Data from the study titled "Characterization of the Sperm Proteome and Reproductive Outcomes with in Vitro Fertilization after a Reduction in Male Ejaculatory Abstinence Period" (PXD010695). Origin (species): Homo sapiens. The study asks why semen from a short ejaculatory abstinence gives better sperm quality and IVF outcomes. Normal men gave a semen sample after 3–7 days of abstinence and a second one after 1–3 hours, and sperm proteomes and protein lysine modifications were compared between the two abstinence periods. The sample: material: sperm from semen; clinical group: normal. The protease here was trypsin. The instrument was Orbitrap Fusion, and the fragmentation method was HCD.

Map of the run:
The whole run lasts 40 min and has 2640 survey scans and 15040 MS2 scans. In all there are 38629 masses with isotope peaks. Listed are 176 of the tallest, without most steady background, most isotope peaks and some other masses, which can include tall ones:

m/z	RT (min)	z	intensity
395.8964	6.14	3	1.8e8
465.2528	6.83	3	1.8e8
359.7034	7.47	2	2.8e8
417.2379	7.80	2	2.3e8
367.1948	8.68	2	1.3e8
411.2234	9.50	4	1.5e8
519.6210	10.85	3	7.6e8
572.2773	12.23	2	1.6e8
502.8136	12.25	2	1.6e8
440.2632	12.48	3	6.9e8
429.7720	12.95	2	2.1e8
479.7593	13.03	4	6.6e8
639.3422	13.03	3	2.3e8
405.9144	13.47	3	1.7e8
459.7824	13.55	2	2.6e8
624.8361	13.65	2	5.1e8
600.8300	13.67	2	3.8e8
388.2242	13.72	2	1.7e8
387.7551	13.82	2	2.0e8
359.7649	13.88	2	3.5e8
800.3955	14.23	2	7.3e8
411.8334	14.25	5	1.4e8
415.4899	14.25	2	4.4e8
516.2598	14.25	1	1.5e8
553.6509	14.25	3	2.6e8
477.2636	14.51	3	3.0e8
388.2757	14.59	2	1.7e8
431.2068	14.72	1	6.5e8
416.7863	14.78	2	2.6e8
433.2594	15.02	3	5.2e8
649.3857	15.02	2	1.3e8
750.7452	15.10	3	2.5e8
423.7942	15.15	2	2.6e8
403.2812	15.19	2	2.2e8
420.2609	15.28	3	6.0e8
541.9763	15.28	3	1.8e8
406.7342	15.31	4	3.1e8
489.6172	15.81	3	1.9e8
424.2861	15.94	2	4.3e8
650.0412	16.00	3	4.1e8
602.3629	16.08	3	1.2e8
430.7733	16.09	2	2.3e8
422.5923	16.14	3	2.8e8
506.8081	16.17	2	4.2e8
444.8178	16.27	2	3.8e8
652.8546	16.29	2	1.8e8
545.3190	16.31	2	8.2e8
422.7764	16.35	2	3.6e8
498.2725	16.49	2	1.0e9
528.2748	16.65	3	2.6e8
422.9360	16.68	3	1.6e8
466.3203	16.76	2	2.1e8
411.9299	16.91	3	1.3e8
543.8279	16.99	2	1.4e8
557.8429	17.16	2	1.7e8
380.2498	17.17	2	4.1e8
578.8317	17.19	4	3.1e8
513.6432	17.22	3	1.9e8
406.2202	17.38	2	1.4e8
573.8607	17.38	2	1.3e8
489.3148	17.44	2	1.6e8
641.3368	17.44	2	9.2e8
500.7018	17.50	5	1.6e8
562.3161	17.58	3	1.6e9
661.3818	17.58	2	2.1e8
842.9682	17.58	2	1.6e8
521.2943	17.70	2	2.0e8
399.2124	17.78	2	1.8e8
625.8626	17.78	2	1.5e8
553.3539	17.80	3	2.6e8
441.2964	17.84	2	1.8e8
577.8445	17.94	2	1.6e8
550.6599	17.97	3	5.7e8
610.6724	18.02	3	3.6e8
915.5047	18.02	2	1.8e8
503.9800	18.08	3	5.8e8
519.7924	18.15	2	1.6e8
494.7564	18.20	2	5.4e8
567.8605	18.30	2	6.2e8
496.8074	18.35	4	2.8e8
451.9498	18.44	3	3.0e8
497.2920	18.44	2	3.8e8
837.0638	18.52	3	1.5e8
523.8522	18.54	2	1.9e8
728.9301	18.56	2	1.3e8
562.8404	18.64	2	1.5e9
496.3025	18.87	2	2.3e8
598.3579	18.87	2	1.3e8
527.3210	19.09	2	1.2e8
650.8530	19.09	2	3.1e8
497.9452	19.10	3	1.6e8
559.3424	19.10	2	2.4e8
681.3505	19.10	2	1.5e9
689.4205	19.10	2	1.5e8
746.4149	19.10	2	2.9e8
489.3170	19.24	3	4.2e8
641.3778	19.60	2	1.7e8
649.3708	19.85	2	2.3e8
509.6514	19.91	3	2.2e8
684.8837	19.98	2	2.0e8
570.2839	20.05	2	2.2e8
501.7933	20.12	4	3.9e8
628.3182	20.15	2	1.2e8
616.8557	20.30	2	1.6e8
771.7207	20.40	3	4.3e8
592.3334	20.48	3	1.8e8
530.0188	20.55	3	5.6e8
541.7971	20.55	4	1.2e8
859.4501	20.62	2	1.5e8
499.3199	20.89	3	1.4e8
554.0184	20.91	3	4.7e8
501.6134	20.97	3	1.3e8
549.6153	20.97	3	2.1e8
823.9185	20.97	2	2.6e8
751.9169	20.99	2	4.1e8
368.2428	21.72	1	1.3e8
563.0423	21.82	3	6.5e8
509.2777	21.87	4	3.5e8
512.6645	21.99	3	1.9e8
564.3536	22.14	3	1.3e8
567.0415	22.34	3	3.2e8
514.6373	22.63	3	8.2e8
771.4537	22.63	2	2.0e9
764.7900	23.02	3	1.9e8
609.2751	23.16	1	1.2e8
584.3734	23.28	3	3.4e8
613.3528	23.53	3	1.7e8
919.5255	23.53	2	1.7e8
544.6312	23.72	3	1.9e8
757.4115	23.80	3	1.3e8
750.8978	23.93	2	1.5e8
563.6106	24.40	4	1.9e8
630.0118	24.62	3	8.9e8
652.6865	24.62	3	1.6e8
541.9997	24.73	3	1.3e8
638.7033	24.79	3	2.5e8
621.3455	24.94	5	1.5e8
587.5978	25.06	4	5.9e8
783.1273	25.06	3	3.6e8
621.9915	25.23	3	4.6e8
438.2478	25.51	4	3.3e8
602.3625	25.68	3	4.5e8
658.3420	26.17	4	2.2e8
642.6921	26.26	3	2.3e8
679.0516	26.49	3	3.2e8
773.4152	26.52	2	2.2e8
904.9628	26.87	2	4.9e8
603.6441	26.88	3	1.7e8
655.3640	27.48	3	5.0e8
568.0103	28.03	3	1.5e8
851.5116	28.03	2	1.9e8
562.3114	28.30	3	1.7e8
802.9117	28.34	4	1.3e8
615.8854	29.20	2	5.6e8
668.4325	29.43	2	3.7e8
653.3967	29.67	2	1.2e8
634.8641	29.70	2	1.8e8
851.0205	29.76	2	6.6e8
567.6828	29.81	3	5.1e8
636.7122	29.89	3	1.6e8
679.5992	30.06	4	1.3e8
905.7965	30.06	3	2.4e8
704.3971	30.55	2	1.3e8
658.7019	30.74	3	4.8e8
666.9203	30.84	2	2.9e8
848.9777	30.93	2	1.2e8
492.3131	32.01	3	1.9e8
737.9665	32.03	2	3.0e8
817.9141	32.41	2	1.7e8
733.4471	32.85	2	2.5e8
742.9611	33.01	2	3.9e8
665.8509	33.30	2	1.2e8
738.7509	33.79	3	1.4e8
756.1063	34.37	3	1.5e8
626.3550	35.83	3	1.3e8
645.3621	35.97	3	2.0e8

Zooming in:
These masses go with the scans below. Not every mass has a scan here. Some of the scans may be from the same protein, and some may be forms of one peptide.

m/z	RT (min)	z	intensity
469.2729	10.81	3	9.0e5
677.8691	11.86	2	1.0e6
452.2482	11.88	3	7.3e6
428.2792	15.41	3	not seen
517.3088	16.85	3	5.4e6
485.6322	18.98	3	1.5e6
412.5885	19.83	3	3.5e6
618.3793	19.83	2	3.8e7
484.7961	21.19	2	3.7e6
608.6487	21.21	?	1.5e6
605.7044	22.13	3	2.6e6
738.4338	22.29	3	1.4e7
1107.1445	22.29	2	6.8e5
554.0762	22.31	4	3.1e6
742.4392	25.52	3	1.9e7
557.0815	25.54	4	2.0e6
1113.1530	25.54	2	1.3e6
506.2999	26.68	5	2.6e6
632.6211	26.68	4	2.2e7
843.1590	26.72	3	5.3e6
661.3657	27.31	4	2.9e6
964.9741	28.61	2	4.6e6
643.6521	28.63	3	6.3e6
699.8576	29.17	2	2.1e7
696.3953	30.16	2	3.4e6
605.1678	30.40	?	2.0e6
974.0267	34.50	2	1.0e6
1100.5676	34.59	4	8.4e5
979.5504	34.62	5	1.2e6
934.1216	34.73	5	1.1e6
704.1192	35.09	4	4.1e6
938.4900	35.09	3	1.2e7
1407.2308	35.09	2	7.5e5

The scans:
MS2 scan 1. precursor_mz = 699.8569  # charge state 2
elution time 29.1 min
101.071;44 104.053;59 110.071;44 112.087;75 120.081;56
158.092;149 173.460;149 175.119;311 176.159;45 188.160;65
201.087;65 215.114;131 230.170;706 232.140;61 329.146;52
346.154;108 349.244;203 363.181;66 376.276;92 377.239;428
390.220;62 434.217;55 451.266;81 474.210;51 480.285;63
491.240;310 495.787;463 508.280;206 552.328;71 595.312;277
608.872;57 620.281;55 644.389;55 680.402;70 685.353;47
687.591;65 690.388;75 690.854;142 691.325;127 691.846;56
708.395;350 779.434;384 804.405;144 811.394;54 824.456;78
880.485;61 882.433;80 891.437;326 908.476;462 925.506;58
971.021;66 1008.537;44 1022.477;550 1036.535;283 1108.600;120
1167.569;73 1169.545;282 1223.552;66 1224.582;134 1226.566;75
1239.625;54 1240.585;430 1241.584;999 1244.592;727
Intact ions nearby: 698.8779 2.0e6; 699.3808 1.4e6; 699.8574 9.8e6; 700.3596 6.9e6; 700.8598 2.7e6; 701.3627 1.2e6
Hits:
1. [+229.1629]-FMSIAEQMGR, secure
Source protein: 5-oxoprolinase (OPLAH, O14841)
Peak annotations:
* 101.071 = imm Q
* 104.053 = imm M
* 112.087 = imm R-NH3
* 120.081 = imm F
* 158.092 = y1-NH3
* 175.119 = y1
* 201.087 = int(AE)
* 215.114 = y2-NH3
* 230.170 = tag ion
* 232.140 = y2
* 329.146 = int(AEQ)
* 346.154 = y3-NH3
* 349.244 = a1
* 363.181 = y3
* 377.239 = b1
* 474.210 = y4-NH3
* 480.285 = a2
* 491.240 = y4
* 508.280 = b2
* 595.312 = b3
* 620.281 = y5
* 680.402 = a4
* 690.388 = b4-H2O
* 690.854 = p-H2O 2+
* 691.325 = y6
* 708.395 = b4
* 779.434 = b5
* 804.405 = y7
* 880.485 = a6
* 891.437 = y8
* 908.476 = b6
* 1008.537 = a7
* 1022.477 = y9
* 1036.535 = b7
* 1167.569 = b8

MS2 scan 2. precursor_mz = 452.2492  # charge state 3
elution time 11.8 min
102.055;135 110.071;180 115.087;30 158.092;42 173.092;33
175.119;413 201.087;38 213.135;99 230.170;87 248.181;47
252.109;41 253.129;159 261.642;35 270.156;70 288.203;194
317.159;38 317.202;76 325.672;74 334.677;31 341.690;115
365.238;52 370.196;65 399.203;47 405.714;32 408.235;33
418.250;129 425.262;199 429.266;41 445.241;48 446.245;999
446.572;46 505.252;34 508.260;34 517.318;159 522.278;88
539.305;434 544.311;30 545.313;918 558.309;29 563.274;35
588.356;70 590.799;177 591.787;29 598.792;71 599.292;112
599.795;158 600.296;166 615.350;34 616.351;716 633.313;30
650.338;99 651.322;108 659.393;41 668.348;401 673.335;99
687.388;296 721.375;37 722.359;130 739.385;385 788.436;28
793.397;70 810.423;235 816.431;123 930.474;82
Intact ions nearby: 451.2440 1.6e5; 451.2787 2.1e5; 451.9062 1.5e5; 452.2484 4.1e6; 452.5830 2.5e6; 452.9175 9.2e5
Hits:
1. [+229.1629]-SEVAAENHLR, secure
Source protein: Protein disulfide-isomerase A5 (PDIA5, Q14554)
Peak annotations:
* 102.055 = imm E
* 110.071 = imm H
* 158.092 = y1-NH3
* 173.092 = int(AE-CO)
* 175.119 = y1
* 201.087 = int(AE)
* 213.135 = y3 2+
* 230.170 = tag ion
* 252.109 = int(NH)
* 261.642 = y4-NH3 2+
* 270.156 = y4 2+
* 288.203 = y2
* 317.202 = b1
* 325.672 = y5-H2O 2+
* 334.677 = y5 2+
* 370.196 = y6 2+
* 405.714 = y7 2+
* 408.235 = y3-NH3
* 418.250 = a2
* 425.262 = y3
* 446.245 = b2
* 446.572 = p-NH3 3+
* 517.318 = a3
* 522.278 = y4-NH3
* 539.305 = y4
* 545.313 = b3
* 588.356 = a4
* 616.351 = b4
* 650.338 = y5-H2O
* 651.322 = y5-NH3
* 659.393 = a5
* 668.348 = y5
* 687.388 = b5
* 721.375 = y6-H2O
* 722.359 = y6-NH3
* 739.385 = y6
* 788.436 = a6
* 793.397 = y7-NH3
* 810.423 = y7
* 816.431 = b6
* 930.474 = b7

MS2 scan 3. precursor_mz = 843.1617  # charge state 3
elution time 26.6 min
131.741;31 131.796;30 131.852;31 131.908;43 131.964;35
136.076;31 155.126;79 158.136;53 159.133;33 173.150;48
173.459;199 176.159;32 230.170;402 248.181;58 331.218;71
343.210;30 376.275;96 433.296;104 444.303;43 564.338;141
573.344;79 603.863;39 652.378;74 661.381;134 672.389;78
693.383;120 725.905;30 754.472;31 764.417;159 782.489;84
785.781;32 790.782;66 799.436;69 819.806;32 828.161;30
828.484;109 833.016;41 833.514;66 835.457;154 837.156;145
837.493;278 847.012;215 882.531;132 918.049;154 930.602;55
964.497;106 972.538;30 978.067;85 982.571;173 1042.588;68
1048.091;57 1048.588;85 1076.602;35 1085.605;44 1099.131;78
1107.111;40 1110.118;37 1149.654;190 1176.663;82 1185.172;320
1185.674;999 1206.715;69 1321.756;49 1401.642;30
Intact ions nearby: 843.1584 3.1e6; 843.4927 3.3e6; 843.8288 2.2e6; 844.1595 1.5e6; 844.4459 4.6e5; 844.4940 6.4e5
Hits:
1. [+229.1629]-TIEK[+229.1629]FEK[+229.1629]EAAEMGK[+229.1629], secure
Source protein: Elongation factor 1-alpha 1 (EEF1A1, P68104) (or a close relative)
Peak annotations:
* 230.170 = tag ion
* 331.218 = b1
* 376.275 = y1
* 433.296 = y2
* 444.303 = b2
* 564.338 = y3
* 573.344 = b3
* 603.863 = b6 2+
* 652.378 = y8-H2O 2+
* 661.381 = y8 2+
* 693.383 = y4
* 725.905 = y9 2+
* 764.417 = y5
* 782.489 = b7 2+
* 799.436 = y10 2+
* 835.457 = y6
* 837.156 = p-H2O 3+
* 837.493 = p-H2O 3+ M+1
* 847.012 = b8 2+
* 882.531 = b9 2+
* 918.049 = b10 2+
* 930.602 = b4
* 964.497 = y7
* 978.067 = y11 2+
* 982.571 = b11 2+
* 1042.588 = y12 2+
* 1048.091 = b12 2+
* 1048.588 = b12 2+ M+1
* 1076.602 = b13 2+
* 1099.131 = y13 2+
* 1206.715 = b6
* 1321.756 = y8

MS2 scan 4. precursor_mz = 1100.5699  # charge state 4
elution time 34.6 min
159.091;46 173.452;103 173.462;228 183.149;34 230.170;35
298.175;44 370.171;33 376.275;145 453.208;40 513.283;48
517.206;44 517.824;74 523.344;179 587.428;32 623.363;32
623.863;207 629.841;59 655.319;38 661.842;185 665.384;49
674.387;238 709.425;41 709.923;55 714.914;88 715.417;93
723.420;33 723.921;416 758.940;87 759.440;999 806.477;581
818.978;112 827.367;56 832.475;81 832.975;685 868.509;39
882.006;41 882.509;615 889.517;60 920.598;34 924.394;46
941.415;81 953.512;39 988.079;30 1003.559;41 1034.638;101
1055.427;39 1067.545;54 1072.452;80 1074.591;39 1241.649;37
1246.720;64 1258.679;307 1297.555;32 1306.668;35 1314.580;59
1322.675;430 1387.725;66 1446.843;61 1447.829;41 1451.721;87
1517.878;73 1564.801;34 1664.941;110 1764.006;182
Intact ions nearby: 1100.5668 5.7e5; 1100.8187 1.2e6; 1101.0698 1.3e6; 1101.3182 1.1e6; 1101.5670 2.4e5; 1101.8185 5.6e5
Hits:
1. [+229.1629]-K[+229.1629]IGYNPDTVAFVPISGWNGDNMLEPSANM[+15.9949]PWFK[+229.1629], secure
Source protein: Elongation factor 1-alpha 1 (EEF1A1, P68104) (or a close relative)
Peak annotations:
* 159.091 = imm W
* 230.170 = tag ion
* 298.175 = int(PIS)
* 370.171 = int(PSAN)
* 376.275 = y1
* 517.206 = int(PSANM[+15.9949])
* 517.824 = b5 2+
* 523.344 = y2
* 587.428 = b1
* 623.863 = b7 2+
* 629.841 = y9-CH4SO 2+
* 655.319 = int(PISGWN)
* 661.842 = y9 2+
* 665.384 = b8-H2O 2+
* 674.387 = b8 2+
* 709.425 = y3
* 714.914 = b9-H2O 2+
* 715.417 = b9-H2O 2+ M+1
* 723.921 = b9 2+
* 759.440 = b10 2+
* 806.477 = y4
* 832.975 = b11 2+
* 882.509 = b12 2+
* 889.517 = y5-CH4SO
* 920.598 = b4
* 953.512 = y5
* 1003.559 = y6-CH4SO
* 1034.638 = b5
* 1067.545 = y6
* 1074.591 = y7-CH4SO
* 1246.720 = b7
* 1258.679 = y9-CH4SO
* 1322.675 = y9
* 1387.725 = y10-CH4SO
* 1446.843 = b9
* 1451.721 = y10
* 1517.878 = b10
* 1564.801 = y11
* 1664.941 = b11
* 1764.006 = b12

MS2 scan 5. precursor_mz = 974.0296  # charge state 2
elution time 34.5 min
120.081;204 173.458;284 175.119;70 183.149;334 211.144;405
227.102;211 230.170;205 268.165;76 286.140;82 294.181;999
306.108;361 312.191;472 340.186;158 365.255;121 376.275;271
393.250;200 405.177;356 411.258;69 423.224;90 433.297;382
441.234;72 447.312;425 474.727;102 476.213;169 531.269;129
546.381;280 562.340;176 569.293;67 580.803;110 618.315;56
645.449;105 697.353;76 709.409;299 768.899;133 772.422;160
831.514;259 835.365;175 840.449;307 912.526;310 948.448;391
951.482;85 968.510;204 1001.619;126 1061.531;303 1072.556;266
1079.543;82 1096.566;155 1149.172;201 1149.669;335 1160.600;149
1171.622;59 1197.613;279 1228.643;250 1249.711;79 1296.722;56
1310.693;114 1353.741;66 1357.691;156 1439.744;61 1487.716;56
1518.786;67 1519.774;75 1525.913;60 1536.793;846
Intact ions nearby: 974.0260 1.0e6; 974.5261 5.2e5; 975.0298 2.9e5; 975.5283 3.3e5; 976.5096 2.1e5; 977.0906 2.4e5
Hits: not identified

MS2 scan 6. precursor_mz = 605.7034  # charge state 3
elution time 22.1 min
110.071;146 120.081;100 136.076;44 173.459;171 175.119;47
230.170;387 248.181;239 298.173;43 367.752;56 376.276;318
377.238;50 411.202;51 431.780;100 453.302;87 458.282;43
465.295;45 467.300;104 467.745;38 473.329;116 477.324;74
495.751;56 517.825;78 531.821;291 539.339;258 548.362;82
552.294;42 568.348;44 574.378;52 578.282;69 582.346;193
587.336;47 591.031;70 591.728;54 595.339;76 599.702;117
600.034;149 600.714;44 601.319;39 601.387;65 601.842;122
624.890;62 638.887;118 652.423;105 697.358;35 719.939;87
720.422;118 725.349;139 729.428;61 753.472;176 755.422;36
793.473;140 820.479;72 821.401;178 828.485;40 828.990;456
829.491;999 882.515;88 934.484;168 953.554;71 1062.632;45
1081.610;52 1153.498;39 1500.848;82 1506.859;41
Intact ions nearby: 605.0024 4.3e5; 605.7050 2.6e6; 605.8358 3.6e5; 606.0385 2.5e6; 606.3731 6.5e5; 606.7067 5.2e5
Hits:
1. [+229.1629]-FK[+229.1629]QAETLYK[+229.1629], secure
Source protein: Kinesin light chain 1 (KLC1, Q07866)
Peak annotations:
* 120.081 = imm F
* 136.076 = imm Y
* 230.170 = tag ion
* 367.752 = b2 2+
* 376.276 = y1
* 377.238 = b1
* 431.780 = b3 2+
* 467.300 = b4 2+
* 531.821 = b5 2+
* 539.339 = y2
* 582.346 = b6 2+
* 599.702 = p-H2O 3+
* 600.034 = p-NH3 3+
* 638.887 = b7 2+
* 652.423 = y3
* 719.939 = y8 2+
* 720.422 = b8 2+
* 753.472 = y4
* 882.515 = y5
* 953.554 = y6
* 1062.632 = b5
* 1081.610 = y7

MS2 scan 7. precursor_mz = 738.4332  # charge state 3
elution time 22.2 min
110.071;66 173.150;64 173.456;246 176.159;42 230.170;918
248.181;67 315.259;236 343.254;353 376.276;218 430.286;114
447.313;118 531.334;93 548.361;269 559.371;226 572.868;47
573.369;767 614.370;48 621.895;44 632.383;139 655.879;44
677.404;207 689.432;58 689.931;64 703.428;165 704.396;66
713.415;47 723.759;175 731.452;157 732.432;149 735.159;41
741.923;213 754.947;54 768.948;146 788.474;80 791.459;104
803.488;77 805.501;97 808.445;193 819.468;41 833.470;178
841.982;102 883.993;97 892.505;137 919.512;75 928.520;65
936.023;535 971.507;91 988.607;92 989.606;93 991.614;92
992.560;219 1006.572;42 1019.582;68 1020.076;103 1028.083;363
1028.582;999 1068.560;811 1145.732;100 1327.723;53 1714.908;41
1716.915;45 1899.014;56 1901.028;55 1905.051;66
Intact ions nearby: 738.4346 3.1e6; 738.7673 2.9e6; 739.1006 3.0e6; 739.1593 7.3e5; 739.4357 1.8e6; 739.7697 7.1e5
Hits:
1. [+229.1629]-ISTTVGK[+229.1629]PYMETAK[+229.1629], secure
Source protein: Actin-like protein 7A (ACTL7A, Q9Y615)
Peak annotations:
* 230.170 = tag ion
* 315.259 = a1
* 343.254 = b1
* 376.276 = y1
* 430.286 = b2
* 447.313 = y2
* 531.334 = b3
* 548.361 = y3
* 573.369 = b7 2+
* 614.370 = b4-H2O
* 621.895 = b8 2+
* 632.383 = b4
* 677.404 = y4
* 703.428 = b9 2+
* 713.415 = y8 2+
* 731.452 = b5
* 732.432 = p-H2O 3+
* 741.923 = y9 2+
* 768.948 = b10 2+
* 788.474 = b6
* 791.459 = y10 2+
* 808.445 = y5
* 833.470 = b11 2+
* 841.982 = y11 2+
* 883.993 = b12 2+
* 892.505 = y12 2+
* 919.512 = b13 2+
* 936.023 = y13 2+
* 971.507 = y6
* 1068.560 = y7
* 1145.732 = b7

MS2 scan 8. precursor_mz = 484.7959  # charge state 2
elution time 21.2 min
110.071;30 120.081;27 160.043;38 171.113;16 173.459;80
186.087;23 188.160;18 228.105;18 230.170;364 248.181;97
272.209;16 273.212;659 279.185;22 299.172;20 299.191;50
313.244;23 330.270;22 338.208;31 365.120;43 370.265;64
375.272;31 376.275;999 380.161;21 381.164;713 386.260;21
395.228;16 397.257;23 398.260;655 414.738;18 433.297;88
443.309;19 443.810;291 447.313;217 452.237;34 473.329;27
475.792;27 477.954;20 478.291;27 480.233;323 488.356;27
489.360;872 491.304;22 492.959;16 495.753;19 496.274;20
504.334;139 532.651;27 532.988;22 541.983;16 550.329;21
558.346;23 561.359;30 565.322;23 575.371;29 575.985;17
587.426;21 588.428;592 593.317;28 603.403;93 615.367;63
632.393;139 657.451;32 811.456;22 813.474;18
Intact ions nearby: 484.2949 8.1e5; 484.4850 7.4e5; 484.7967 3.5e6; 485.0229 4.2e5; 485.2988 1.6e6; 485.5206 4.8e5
Hits: none found

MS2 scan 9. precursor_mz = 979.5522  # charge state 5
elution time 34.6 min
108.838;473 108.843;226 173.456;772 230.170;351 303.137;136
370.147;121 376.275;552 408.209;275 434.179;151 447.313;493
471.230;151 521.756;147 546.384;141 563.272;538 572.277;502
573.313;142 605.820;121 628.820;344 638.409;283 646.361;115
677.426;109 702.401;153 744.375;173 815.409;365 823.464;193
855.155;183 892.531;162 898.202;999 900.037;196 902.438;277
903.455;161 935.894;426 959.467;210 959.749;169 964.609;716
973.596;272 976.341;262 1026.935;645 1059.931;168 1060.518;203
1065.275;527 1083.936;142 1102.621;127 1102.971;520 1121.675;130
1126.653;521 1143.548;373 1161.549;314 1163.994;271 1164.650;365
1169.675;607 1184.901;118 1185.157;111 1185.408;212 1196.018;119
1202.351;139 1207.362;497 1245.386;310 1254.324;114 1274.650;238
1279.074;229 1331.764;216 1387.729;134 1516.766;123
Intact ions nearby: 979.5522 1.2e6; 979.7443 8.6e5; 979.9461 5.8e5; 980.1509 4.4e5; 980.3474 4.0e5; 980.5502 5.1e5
Hits:
1. [+229.1629]-K[+100.0160]DGNASGTTLLEALDC[+57.0215]ILPPTRPTDK[+229.1629]PLRLPLQDVYK[+229.1629], probable
Source protein: Elongation factor 1-alpha 1 (EEF1A1, P68104) (or a close relative)
Peak annotations:
* 230.170 = tag ion
* 376.275 = y1
* 408.209 = b5 2+
* 471.230 = b7-H2O 2+
* 521.756 = b8-H2O 2+
* 572.277 = b9-H2O 2+
* 573.313 = b2
* 628.820 = b10-H2O 2+
* 638.409 = y3
* 744.375 = b4
* 815.409 = b5
* 898.202 = y19 3+
* 902.438 = b6
* 935.894 = y20 3+
* 959.467 = b7
* 964.609 = y12 2+
* 973.596 = y21 3+
* 1026.935 = y22 3+
* 1060.518 = b8
* 1065.275 = y23 3+
* 1102.971 = y24 3+
* 1126.653 = y25 3+
* 1143.548 = b9-H2O
* 1161.549 = b9
* 1169.675 = y26 3+
* 1207.362 = y27 3+
* 1274.650 = b10
* 1387.729 = b11
* 1516.766 = b12

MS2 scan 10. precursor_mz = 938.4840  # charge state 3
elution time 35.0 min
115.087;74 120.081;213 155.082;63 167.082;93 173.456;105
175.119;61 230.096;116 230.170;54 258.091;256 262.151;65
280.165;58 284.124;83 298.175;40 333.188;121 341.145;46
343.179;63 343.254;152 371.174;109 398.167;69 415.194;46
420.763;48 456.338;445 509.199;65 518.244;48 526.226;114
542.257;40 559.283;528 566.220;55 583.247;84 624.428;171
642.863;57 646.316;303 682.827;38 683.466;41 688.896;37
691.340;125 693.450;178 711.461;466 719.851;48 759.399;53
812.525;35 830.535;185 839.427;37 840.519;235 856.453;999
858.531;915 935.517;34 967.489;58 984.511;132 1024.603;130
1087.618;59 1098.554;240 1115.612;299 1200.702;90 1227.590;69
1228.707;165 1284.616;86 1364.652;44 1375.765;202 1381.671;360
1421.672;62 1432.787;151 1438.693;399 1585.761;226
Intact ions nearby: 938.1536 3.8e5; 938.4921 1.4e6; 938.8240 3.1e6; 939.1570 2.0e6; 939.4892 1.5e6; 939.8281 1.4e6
Hits:
1. [+229.1629]-LLPASFPC[+57.0215]IFGPGENQPLSPEASR, secure
Source protein: 5-oxoprolinase (OPLAH, O14841)
Peak annotations:
* 120.081 = imm F
* 155.082 = int(GP)
* 175.119 = y1
* 230.096 = int(PC[+57.0215]-CO)
* 230.170 = tag ion
* 258.091 = int(PC[+57.0215])
* 262.151 = y2
* 280.165 = int(PLS-H2O)
* 284.124 = int(PGE)
* 298.175 = int(PLS)
* 333.188 = y3
* 341.145 = int(GPGE)
* 343.254 = b1
* 371.174 = int(PC[+57.0215]I)
* 398.167 = int(PGEN)
* 456.338 = b2
* 518.244 = int(FPC[+57.0215]I)
* 526.226 = int(PGENQ)
* 542.257 = y5-NH3
* 559.283 = y5
* 624.428 = b4
* 646.316 = y6
* 682.827 = y13-NH3 2+
* 683.466 = a5
* 691.340 = y13 2+
* 693.450 = b5-H2O
* 711.461 = b5
* 719.851 = y14 2+
* 759.399 = y7
* 830.535 = a6
* 839.427 = y8-NH3
* 840.519 = b6-H2O
* 856.453 = y8
* 858.531 = b6
* 967.489 = y9-NH3
* 984.511 = y9
* 1087.618 = a8
* 1098.554 = y10
* 1115.612 = b8
* 1200.702 = a9
* 1227.590 = y11
* 1228.707 = b9
* 1284.616 = y12
* 1364.652 = y13-NH3
* 1375.765 = b10
* 1381.671 = y13
* 1421.672 = y14-NH3
* 1432.787 = b11
* 1438.693 = y14
* 1585.761 = y15

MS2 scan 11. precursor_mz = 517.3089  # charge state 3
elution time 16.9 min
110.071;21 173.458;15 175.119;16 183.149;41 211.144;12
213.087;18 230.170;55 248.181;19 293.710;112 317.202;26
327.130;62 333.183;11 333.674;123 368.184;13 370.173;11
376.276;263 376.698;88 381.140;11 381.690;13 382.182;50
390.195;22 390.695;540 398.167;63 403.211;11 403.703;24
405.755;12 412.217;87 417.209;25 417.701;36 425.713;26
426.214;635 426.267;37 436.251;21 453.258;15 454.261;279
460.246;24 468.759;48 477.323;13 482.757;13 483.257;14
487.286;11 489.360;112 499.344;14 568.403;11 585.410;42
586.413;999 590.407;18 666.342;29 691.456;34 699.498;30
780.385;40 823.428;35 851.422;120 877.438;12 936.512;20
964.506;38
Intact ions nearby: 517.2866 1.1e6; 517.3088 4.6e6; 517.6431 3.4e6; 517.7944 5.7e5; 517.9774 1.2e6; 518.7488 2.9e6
Hits:
1. [+229.1629]-SHPDNAIPIK[+229.1629], secure
Source protein: CTD nuclear envelope phosphatase 1 (CTDNEP1, O95476)
Peak annotations:
* 110.071 = imm H
* 183.149 = int(IP-CO)
* 211.144 = int(IP)
* 213.087 = int(PD)
* 230.170 = tag ion
* 293.710 = y3 2+
* 317.202 = b1
* 327.130 = int(PDN)
* 333.674 = b4 2+
* 376.276 = y1
* 381.690 = b5-H2O 2+
* 382.182 = b5-NH3 2+
* 390.695 = b5 2+
* 398.167 = int(PDNA)
* 417.209 = b6-H2O 2+
* 417.701 = b6-NH3 2+
* 426.214 = b6 2+
* 426.267 = a2
* 436.251 = b2-H2O
* 454.261 = b2
* 482.757 = b7 2+
* 483.257 = b7 2+ M+1
* 489.360 = y2
* 568.403 = y3-H2O
* 586.413 = y3
* 666.342 = b4
* 699.498 = y4
* 780.385 = b5
* 823.428 = a6
* 851.422 = b6
* 936.512 = a7
* 964.506 = b7

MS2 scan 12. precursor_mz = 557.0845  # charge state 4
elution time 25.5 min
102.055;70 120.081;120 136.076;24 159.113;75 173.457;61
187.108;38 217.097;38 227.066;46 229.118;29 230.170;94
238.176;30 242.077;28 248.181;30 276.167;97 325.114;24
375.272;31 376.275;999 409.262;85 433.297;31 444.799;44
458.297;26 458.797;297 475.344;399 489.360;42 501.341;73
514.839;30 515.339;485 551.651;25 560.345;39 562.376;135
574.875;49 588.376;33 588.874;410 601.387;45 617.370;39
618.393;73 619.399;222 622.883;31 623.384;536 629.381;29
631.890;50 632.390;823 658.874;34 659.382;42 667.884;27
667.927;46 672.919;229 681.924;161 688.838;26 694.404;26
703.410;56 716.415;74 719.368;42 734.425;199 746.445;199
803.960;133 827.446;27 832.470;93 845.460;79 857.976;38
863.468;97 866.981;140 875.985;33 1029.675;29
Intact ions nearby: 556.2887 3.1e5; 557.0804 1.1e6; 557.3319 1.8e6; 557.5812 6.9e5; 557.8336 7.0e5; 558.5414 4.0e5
Hits:
1. [+229.1629]-TK[+229.1629]EVIFSVEDGSVK[+229.1629], probable
Source protein: Echinoderm microtubule-associated protein-like 2 (EML2, O95834)
Peak annotations:
* 102.055 = imm E
* 120.081 = imm F
* 159.113 = int(SV-CO)
* 187.108 = int(SV)
* 229.118 = int(EV)
* 230.170 = tag ion
* 238.176 = y2 2+
* 376.275 = y1
* 409.262 = b3 2+
* 458.797 = b4 2+
* 475.344 = y2
* 515.339 = b5 2+
* 562.376 = y3
* 588.874 = b6 2+
* 601.387 = y4-H2O
* 619.399 = y4
* 623.384 = b7-H2O 2+
* 632.390 = b7 2+
* 672.919 = b8-H2O 2+
* 681.924 = b8 2+
* 716.415 = y5-H2O
* 734.425 = y5
* 746.445 = b9 2+
* 803.960 = b10 2+
* 832.470 = b11 2+
* 845.460 = y6-H2O
* 863.468 = y6
* 866.981 = b12-H2O 2+
* 875.985 = b12 2+
* 1029.675 = b5

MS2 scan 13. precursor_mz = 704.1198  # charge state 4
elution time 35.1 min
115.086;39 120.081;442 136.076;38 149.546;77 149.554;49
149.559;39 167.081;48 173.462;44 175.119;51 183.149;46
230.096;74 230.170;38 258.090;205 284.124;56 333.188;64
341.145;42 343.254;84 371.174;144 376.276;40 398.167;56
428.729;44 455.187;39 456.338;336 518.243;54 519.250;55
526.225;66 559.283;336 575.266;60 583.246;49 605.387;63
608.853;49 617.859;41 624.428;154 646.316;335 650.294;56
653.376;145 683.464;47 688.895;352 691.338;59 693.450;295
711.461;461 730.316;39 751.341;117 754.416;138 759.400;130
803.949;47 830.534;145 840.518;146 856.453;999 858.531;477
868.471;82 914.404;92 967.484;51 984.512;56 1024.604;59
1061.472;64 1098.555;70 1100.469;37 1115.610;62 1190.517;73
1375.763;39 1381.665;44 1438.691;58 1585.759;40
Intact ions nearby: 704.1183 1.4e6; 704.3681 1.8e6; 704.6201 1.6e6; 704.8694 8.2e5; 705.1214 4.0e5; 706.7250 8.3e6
The same neutral mass as scan 10, at another charge and at about the same time. Shared peaks include that scan's y7, y8, y9, y10, y13, y13 2+, y14 and y15.
Hits:
1. [+229.1629]-LLPASFPC[+57.0215]IFGPGENQPLSPEASR, secure
Source protein: 5-oxoprolinase (OPLAH, O14841)
Peak annotations:
* 120.081 = imm F
* 175.119 = y1
* 230.096 = int(PC[+57.0215]-CO)
* 230.170 = tag ion
* 258.090 = int(PC[+57.0215])
* 284.124 = int(PGE)
* 333.188 = y3
* 341.145 = int(GPGE)
* 343.254 = b1
* 371.174 = int(PC[+57.0215]I)
* 398.167 = int(PGEN)
* 428.729 = y8 2+
* 456.338 = b2
* 518.243 = int(FPC[+57.0215]I)
* 526.225 = int(PGENQ)
* 559.283 = y5
* 575.266 = int(PC[+57.0215]IFG)
* 624.428 = b4
* 646.316 = y6
* 683.464 = a5
* 691.338 = y13 2+
* 693.450 = b5-H2O
* 711.461 = b5
* 759.400 = y7
* 830.534 = a6
* 840.518 = b6-H2O
* 856.453 = y8
* 858.531 = b6
* 967.484 = y9-NH3
* 984.512 = y9
* 1098.555 = y10
* 1115.610 = b8
* 1375.763 = b10
* 1381.665 = y13
* 1438.691 = y14
* 1585.759 = y15

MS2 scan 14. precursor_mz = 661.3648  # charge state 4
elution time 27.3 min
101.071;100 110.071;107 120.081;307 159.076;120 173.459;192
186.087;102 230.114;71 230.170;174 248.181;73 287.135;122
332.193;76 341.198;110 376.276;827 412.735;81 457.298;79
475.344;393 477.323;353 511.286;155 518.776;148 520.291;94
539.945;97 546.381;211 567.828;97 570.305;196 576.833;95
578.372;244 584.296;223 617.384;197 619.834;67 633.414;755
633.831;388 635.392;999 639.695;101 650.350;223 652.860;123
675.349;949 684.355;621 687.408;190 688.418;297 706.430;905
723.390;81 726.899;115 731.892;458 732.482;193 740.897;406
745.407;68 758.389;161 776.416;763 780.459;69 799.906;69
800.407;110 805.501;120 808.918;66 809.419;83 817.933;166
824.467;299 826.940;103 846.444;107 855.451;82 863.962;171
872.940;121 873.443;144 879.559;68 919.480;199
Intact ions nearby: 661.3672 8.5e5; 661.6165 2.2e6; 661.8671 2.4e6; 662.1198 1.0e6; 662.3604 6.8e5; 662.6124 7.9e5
Hits:
1. [+229.1629]-C[+57.0215]LAIHPDMVTIATGQVAGTTK[+229.1629], secure
Source protein: Echinoderm microtubule-associated protein-like 2 (EML2, O95834)
Peak annotations:
* 101.071 = imm Q
* 110.071 = imm H
* 159.076 = int(TG)
* 186.087 = int(GQ)
* 230.114 = int(ATG)
* 230.170 = tag ion
* 287.135 = int(TGQ)
* 376.276 = y1
* 412.735 = b5 2+
* 477.323 = y2
* 518.776 = b7 2+
* 578.372 = y3
* 584.296 = b8 2+
* 617.384 = y4-H2O
* 633.831 = b9 2+
* 635.392 = y4
* 675.349 = b10-H2O 2+
* 684.355 = b10 2+
* 687.408 = b4
* 688.418 = y5-H2O
* 706.430 = y5
* 731.892 = b11-H2O 2+
* 740.897 = b11 2+
* 776.416 = b12 2+
* 805.501 = y6
* 817.933 = b13-H2O 2+
* 824.467 = b5
* 826.940 = b13 2+
* 846.444 = b14-H2O 2+
* 855.451 = b14 2+
* 919.480 = b15 2+

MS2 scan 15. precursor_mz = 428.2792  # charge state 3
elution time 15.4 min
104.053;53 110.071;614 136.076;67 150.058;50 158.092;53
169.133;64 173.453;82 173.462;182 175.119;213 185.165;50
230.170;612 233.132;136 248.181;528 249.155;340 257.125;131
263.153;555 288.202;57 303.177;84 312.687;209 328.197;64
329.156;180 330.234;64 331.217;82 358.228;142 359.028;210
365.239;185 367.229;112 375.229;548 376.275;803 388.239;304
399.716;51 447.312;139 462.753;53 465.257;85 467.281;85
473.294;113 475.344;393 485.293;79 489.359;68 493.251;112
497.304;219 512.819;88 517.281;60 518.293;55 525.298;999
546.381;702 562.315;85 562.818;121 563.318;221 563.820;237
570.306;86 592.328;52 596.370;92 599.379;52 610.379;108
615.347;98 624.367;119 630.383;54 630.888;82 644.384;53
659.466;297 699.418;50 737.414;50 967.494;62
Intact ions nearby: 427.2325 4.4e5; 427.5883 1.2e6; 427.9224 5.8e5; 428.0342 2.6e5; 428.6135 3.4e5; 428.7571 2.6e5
Hits:
1. [+229.1629]-TGHVIAVK[+229.1629], secure
Source protein: Dual specificity mitogen-activated protein kinase kinase 7 (MAP2K7, O14733)
Peak annotations:
* 110.071 = imm H
* 230.170 = tag ion
* 263.153 = b3 2+
* 312.687 = b4 2+
* 330.234 = y4 2+
* 331.217 = b1
* 376.275 = y1
* 388.239 = b2
* 475.344 = y2
* 497.304 = a3
* 525.298 = b3
* 546.381 = y3
* 596.370 = a4
* 624.367 = b4
* 659.466 = y4

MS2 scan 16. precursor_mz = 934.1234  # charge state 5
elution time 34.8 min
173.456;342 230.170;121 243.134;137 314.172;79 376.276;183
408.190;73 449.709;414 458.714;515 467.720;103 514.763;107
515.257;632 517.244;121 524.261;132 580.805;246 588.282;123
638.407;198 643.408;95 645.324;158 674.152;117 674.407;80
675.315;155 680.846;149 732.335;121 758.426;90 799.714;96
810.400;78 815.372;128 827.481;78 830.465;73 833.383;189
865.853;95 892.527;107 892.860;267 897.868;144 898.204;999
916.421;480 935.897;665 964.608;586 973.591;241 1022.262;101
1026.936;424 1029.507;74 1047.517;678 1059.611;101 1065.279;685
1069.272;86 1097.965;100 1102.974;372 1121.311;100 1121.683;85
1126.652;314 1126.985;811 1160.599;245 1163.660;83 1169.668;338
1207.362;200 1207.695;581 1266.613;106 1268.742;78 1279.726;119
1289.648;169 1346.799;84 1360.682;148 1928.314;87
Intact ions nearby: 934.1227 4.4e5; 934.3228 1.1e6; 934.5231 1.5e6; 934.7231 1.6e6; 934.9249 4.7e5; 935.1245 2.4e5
Relative to scan 9, this peptide measures about 227.14 Da lighter. The peaks in common include scan 9's y20 3+, y21 3+, y22 3+, y23 3+, y24 3+, y25 3+, y26 3+ and y27 3+. Moved by the same mass: scan 9's b4 to 517.244 (b3 here), b7 to 732.335 (b6 here), b8 to 833.383 (b7 here), b10 to 1047.517 (b9 here), b11 to 1160.599 (b10 here).
Hits:
1. [+229.1629]-DGN[+0.9840]ASGTTLLEALDC[+57.0215]ILPPTRPTDK[+229.1629]PLRLPLQDVYK[+229.1629], probable
Source protein: Elongation factor 1-alpha 1 (EEF1A1, P68104) (or a close relative)
Peak annotations:
* 230.170 = tag ion
* 243.134 = int(LE)
* 314.172 = int(LEA)
* 376.276 = y1
* 517.244 = b3
* 588.282 = b4
* 638.407 = y3
* 643.408 = y12 3+
* 675.315 = b5
* 732.335 = b6
* 815.372 = b7-H2O
* 833.383 = b7
* 865.853 = y18 3+
* 898.204 = y19 3+
* 916.421 = b8-H2O
* 935.897 = y20 3+
* 964.608 = y12 2+
* 973.591 = y21 3+
* 1026.936 = y22 3+
* 1029.507 = b9-H2O
* 1047.517 = b9
* 1065.279 = y23 3+
* 1102.974 = y24 3+
* 1126.652 = y25 3+
* 1126.985 = y25 3+ M+1
* 1160.599 = b10
* 1169.668 = y26 3+
* 1207.362 = y27 3+
* 1207.695 = y27 3+ M+1
* 1289.648 = b11
* 1346.799 = y19 2+
* 1360.682 = b12

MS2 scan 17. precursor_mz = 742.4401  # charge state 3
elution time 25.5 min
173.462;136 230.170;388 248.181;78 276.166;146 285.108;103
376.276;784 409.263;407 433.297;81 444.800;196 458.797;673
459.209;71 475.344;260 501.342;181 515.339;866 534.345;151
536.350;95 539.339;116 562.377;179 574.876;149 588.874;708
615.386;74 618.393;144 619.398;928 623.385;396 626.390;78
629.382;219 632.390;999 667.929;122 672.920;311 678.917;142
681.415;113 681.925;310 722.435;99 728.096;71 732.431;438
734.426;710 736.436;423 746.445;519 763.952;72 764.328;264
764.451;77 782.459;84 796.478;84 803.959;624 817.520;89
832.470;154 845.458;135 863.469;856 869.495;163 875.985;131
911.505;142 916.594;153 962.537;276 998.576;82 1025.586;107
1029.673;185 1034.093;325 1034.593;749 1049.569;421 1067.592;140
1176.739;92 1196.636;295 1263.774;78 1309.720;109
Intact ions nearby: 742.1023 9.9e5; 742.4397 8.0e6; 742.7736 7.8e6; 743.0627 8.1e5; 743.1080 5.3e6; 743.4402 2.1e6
Same neutral mass as scan 12, in a different charge state and at about the same time. The peaks in common include that scan's b11 2+, b12 2+, y1, y2, y3, y4, y5 and y6.
Hits:
1. [+229.1629]-TK[+229.1629]EVIFSVEDGSVK[+229.1629], secure
Source protein: Echinoderm microtubule-associated protein-like 2 (EML2, O95834)
Peak annotations:
* 230.170 = tag ion
* 376.276 = y1
* 409.263 = b3 2+
* 458.797 = b4 2+
* 475.344 = y2
* 515.339 = b5 2+
* 562.377 = y3
* 588.874 = b6 2+
* 619.398 = y4
* 623.385 = b7-H2O 2+
* 632.390 = b7 2+
* 672.920 = b8-H2O 2+
* 681.925 = b8 2+
* 734.426 = y5
* 736.436 = p-H2O 3+
* 746.445 = b9 2+
* 803.959 = b10 2+
* 817.520 = b3
* 832.470 = b11 2+
* 845.458 = y6-H2O
* 863.469 = y6
* 875.985 = b12 2+
* 916.594 = b4
* 962.537 = y7
* 1029.673 = b5
* 1049.569 = y8
* 1176.739 = b6
* 1196.636 = y9
* 1263.774 = b7
* 1309.720 = y10

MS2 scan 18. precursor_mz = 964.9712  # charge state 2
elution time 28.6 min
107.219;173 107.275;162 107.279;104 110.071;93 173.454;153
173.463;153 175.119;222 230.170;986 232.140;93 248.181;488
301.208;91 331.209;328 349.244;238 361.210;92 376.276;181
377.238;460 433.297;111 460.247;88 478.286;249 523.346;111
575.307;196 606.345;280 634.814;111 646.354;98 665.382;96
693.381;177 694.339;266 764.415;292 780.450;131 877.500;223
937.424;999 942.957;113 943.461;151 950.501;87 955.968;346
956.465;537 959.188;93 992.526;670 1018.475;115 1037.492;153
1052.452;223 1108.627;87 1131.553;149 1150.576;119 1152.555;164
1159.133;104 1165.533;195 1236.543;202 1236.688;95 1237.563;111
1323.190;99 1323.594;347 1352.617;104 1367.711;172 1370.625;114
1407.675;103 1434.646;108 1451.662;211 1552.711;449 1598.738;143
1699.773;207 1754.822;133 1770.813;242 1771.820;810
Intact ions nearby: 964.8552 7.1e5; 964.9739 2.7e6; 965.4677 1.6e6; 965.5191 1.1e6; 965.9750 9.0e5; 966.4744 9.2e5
Hits:
1. [+229.1629]-FTQSALDC[+57.0215]MSVEVGR, secure
Source protein: Dynactin subunit 1 (DCTN1, Q14203)
Peak annotations:
* 175.119 = y1
* 230.170 = tag ion
* 232.140 = y2
* 331.209 = y3
* 349.244 = a1
* 377.238 = b1
* 460.247 = y4
* 478.286 = b2
* 606.345 = b3
* 646.354 = y6
* 665.382 = a4
* 693.381 = b4
* 764.415 = b5
* 877.500 = b6
* 937.424 = y8
* 955.968 = p-H2O 2+
* 956.465 = p-NH3 2+
* 992.526 = b7
* 1052.452 = y9
* 1152.555 = b8
* 1165.533 = y10
* 1323.594 = y12
* 1352.617 = b10-H2O
* 1370.625 = b10
* 1434.646 = y13-NH3
* 1451.662 = y13
* 1552.711 = y14
* 1598.738 = b12
* 1754.822 = b14

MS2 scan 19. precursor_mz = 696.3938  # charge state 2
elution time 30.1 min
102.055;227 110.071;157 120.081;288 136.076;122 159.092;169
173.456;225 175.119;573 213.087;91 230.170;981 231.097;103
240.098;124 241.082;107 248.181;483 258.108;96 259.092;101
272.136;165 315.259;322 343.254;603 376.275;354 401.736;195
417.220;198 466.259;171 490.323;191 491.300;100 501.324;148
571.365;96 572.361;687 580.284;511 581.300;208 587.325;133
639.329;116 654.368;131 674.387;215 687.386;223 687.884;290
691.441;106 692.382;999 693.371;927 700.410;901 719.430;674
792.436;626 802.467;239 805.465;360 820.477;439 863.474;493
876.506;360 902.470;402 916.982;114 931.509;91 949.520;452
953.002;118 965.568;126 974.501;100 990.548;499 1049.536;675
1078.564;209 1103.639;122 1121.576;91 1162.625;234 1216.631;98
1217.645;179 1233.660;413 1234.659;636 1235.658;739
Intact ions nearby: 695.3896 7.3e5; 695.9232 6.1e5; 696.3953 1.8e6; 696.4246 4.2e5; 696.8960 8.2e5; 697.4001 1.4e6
Hits:
1. [+229.1629]-LFSDIANINR, secure
Source protein: Testis-expressed protein 11 (TEX11, Q8IYF3)
Peak annotations:
* 120.081 = imm F
* 175.119 = y1
* 230.170 = tag ion
* 272.136 = y2-NH3
* 315.259 = a1
* 343.254 = b1
* 490.323 = b2
* 587.325 = y5
* 687.386 = p-H2O 2+
* 687.884 = p-NH3 2+
* 692.382 = b4
* 700.410 = y6
* 805.465 = b5
* 876.506 = b6
* 902.470 = y8
* 990.548 = b7
* 1049.536 = y9
* 1103.639 = b8

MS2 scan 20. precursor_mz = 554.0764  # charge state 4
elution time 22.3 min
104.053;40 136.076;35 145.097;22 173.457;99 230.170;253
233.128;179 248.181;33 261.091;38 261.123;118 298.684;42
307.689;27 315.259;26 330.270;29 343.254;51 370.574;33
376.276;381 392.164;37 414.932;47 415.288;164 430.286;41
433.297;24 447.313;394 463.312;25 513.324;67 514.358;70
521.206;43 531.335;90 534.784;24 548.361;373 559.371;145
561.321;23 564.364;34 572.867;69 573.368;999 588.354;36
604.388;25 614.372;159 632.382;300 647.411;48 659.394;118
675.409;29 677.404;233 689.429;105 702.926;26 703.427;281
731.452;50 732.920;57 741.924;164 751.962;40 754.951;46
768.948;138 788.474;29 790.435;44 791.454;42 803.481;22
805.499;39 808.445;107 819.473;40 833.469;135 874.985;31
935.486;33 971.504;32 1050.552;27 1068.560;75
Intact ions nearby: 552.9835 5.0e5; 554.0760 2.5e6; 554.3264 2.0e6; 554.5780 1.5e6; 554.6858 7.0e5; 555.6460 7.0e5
The same neutral mass as scan 7, at another charge and at about the same time. The peaks in common include scan 7's y2, y3, y4, y5, y6, y7, y9 2+ and y10 2+.
Hits:
1. [+229.1629]-ISTTVGK[+229.1629]PYMETAK[+229.1629], secure
Source protein: Actin-like protein 7A (ACTL7A, Q9Y615)
Peak annotations:
* 104.053 = imm M
* 136.076 = imm Y
* 230.170 = tag ion
* 233.128 = int(PY-CO)
* 261.091 = int(ME)
* 261.123 = int(PY)
* 315.259 = a1
* 343.254 = b1
* 376.276 = y1
* 392.164 = int(PYM)
* 415.288 = int(GK[+229.1629])
* 430.286 = b2
* 447.313 = y2
* 513.324 = b3-H2O
* 514.358 = int(VGK[+229.1629])
* 521.206 = int(PYME)
* 531.335 = b3
* 534.784 = y7 2+
* 548.361 = y3
* 564.364 = b7-H2O 2+
* 573.368 = b7 2+
* 604.388 = a4
* 614.372 = b4-H2O
* 632.382 = b4
* 659.394 = y4-H2O
* 677.404 = y4
* 703.427 = b9 2+
* 731.452 = b5
* 732.920 = y9-H2O 2+
* 741.924 = y9 2+
* 768.948 = b10 2+
* 788.474 = b6
* 790.435 = y5-H2O
* 791.454 = y10 2+
* 808.445 = y5
* 833.469 = b11 2+
* 874.985 = b12-H2O 2+
* 971.504 = y6
* 1050.552 = y7-H2O
* 1068.560 = y7

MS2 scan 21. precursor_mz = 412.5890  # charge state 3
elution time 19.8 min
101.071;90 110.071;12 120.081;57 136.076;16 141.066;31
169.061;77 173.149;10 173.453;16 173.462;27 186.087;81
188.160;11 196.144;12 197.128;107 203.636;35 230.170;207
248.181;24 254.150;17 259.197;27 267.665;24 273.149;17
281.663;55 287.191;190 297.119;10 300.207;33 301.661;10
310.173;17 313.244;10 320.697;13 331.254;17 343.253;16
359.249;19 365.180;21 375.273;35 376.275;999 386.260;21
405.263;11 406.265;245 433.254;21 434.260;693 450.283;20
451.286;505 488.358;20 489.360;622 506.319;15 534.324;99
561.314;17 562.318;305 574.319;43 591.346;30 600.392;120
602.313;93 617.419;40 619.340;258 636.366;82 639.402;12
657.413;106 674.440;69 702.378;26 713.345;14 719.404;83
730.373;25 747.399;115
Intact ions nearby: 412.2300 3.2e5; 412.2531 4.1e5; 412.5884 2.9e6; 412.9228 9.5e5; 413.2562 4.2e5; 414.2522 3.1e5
Hits:
1. [+229.1629]-GFQGQLK[+229.1629], secure
Source protein: 5-oxoprolinase (OPLAH, O14841)
Peak annotations:
* 101.071 = imm Q
* 120.081 = imm F
* 186.087 = int(QG)
* 230.170 = tag ion
* 259.197 = a1
* 287.191 = b1
* 359.249 = y1-NH3
* 376.275 = y1
* 406.265 = a2
* 434.260 = b2
* 489.360 = y2
* 534.324 = a3
* 562.318 = b3
* 591.346 = a4
* 600.392 = y3-NH3
* 602.313 = b4-NH3
* 617.419 = y3
* 619.340 = b4
* 657.413 = y4-NH3
* 674.440 = y4
* 719.404 = a5
* 730.373 = b5-NH3
* 747.399 = b5

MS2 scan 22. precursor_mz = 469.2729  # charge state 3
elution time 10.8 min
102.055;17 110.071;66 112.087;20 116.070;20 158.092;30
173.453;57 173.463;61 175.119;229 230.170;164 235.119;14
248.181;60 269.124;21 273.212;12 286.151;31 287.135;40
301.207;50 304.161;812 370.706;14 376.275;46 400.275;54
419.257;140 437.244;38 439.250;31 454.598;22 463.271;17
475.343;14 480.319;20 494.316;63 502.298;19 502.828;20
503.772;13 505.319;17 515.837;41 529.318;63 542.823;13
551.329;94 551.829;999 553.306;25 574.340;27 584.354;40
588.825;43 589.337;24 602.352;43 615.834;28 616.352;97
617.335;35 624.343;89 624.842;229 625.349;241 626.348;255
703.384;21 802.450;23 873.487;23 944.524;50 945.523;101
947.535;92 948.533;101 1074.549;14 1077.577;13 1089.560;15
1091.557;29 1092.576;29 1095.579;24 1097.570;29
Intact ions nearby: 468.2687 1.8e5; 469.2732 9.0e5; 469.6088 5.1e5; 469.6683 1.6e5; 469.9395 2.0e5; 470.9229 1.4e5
Hits:
1. [+229.1629]-AVETK[+229.1629]DER, secure
Source protein: Bridging integrator 2 (BIN2, Q9UBW5)
Peak annotations:
* 102.055 = imm E
* 112.087 = imm R-NH3
* 158.092 = y1-NH3
* 175.119 = y1
* 230.170 = tag ion
* 273.212 = a1
* 286.151 = y2-H2O
* 287.135 = y2-NH3
* 301.207 = b1
* 304.161 = y2
* 400.275 = b2
* 439.250 = y5 2+
* 463.271 = p-H2O 3+
* 494.316 = b5 2+
* 503.772 = y6 2+
* 529.318 = b3
* 542.823 = b6-H2O 2+
* 551.829 = b6 2+
* 553.306 = y7 2+
* 574.340 = int(TK[+229.1629]D)
* 616.352 = b7 2+
* 703.384 = int(ETK[+229.1629]D)

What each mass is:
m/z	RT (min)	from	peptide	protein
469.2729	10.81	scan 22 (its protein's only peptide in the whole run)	[+229.1629]-AVETK[+229.1629]DER	BIN2 (rests on one peptide)
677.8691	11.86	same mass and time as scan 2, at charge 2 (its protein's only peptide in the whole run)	[+229.1629]-SEVAAENHLR	PDIA5 (rests on one peptide)
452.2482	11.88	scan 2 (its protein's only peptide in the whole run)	[+229.1629]-SEVAAENHLR	PDIA5 (rests on one peptide)
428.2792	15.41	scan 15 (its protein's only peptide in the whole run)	[+229.1629]-TGHVIAVK[+229.1629]	MAP2K7 (rests on one peptide)
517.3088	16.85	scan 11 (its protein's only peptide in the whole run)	[+229.1629]-SHPDNAIPIK[+229.1629]	CTDNEP1 (rests on one peptide)
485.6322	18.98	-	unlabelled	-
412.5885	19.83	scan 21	[+229.1629]-GFQGQLK[+229.1629]	OPLAH
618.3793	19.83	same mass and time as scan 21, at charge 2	[+229.1629]-GFQGQLK[+229.1629]	OPLAH
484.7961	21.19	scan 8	unlabelled	-
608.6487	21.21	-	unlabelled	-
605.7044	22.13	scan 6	[+229.1629]-FK[+229.1629]QAETLYK[+229.1629]	KLC1
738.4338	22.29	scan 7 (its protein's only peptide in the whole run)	[+229.1629]-ISTTVGK[+229.1629]PYMETAK[+229.1629]	ACTL7A (rests on one peptide)
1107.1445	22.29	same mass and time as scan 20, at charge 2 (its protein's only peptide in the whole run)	[+229.1629]-ISTTVGK[+229.1629]PYMETAK[+229.1629]	ACTL7A (rests on one peptide)
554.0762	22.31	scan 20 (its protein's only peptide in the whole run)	[+229.1629]-ISTTVGK[+229.1629]PYMETAK[+229.1629]	ACTL7A (rests on one peptide)
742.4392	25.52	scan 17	[+229.1629]-TK[+229.1629]EVIFSVEDGSVK[+229.1629]	EML2
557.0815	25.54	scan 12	[+229.1629]-TK[+229.1629]EVIFSVEDGSVK[+229.1629]	EML2
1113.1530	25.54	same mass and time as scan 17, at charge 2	[+229.1629]-TK[+229.1629]EVIFSVEDGSVK[+229.1629]	EML2
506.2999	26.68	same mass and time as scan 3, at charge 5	[+229.1629]-TIEK[+229.1629]FEK[+229.1629]EAAEMGK[+229.1629]	EEF1A1 (or a close relative)
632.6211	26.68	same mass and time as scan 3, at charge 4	[+229.1629]-TIEK[+229.1629]FEK[+229.1629]EAAEMGK[+229.1629]	EEF1A1 (or a close relative)
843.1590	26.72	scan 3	[+229.1629]-TIEK[+229.1629]FEK[+229.1629]EAAEMGK[+229.1629]	EEF1A1 (or a close relative)
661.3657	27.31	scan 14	[+229.1629]-C[+57.0215]LAIHPDMVTIATGQVAGTTK[+229.1629]	EML2
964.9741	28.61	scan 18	[+229.1629]-FTQSALDC[+57.0215]MSVEVGR	DCTN1
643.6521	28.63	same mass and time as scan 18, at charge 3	[+229.1629]-FTQSALDC[+57.0215]MSVEVGR	DCTN1
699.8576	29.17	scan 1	[+229.1629]-FMSIAEQMGR	OPLAH
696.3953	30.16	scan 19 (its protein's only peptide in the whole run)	[+229.1629]-LFSDIANINR	TEX11 (rests on one peptide)
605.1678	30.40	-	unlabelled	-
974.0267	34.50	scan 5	unlabelled	-
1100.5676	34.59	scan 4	[+229.1629]-K[+229.1629]IGYNPDTVAFVPISGWNGDNMLEPSANM[+15.9949]PWFK[+229.1629]	EEF1A1 (or a close relative)
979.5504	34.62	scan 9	[+229.1629]-K[+100.0160]DGNASGTTLLEALDC[+57.0215]ILPPTRPTDK[+229.1629]PLRLPLQDVYK[+229.1629]	EEF1A1 (or a close relative)
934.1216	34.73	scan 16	[+229.1629]-DGN[+0.9840]ASGTTLLEALDC[+57.0215]ILPPTRPTDK[+229.1629]PLRLPLQDVYK[+229.1629]	EEF1A1 (or a close relative)
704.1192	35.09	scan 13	[+229.1629]-LLPASFPC[+57.0215]IFGPGENQPLSPEASR	OPLAH
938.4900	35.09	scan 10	[+229.1629]-LLPASFPC[+57.0215]IFGPGENQPLSPEASR	OPLAH
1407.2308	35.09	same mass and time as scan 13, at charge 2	[+229.1629]-LLPASFPC[+57.0215]IFGPGENQPLSPEASR	OPLAH

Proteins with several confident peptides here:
- Scans 1, 10, 13 and 21: 3 peptides of 5-oxoprolinase (OPLAH, O14841). These scans cover residues 255-261, 401-424 and 745-754 of its 1288 residues.
- Scans 3, 4, 9 and 16: 4 peptides of Elongation factor 1-alpha 1 (EEF1A1, P68104). These scans cover residues 38-51, 180-212 and 219-255 of its 462 residues. Each could also come from a close relative.
- Scans 12, 14 and 17: 2 peptides of Echinoderm microtubule-associated protein-like 2 (EML2, O95834). These scans cover residues 9-22 and 110-130 of its 649 residues.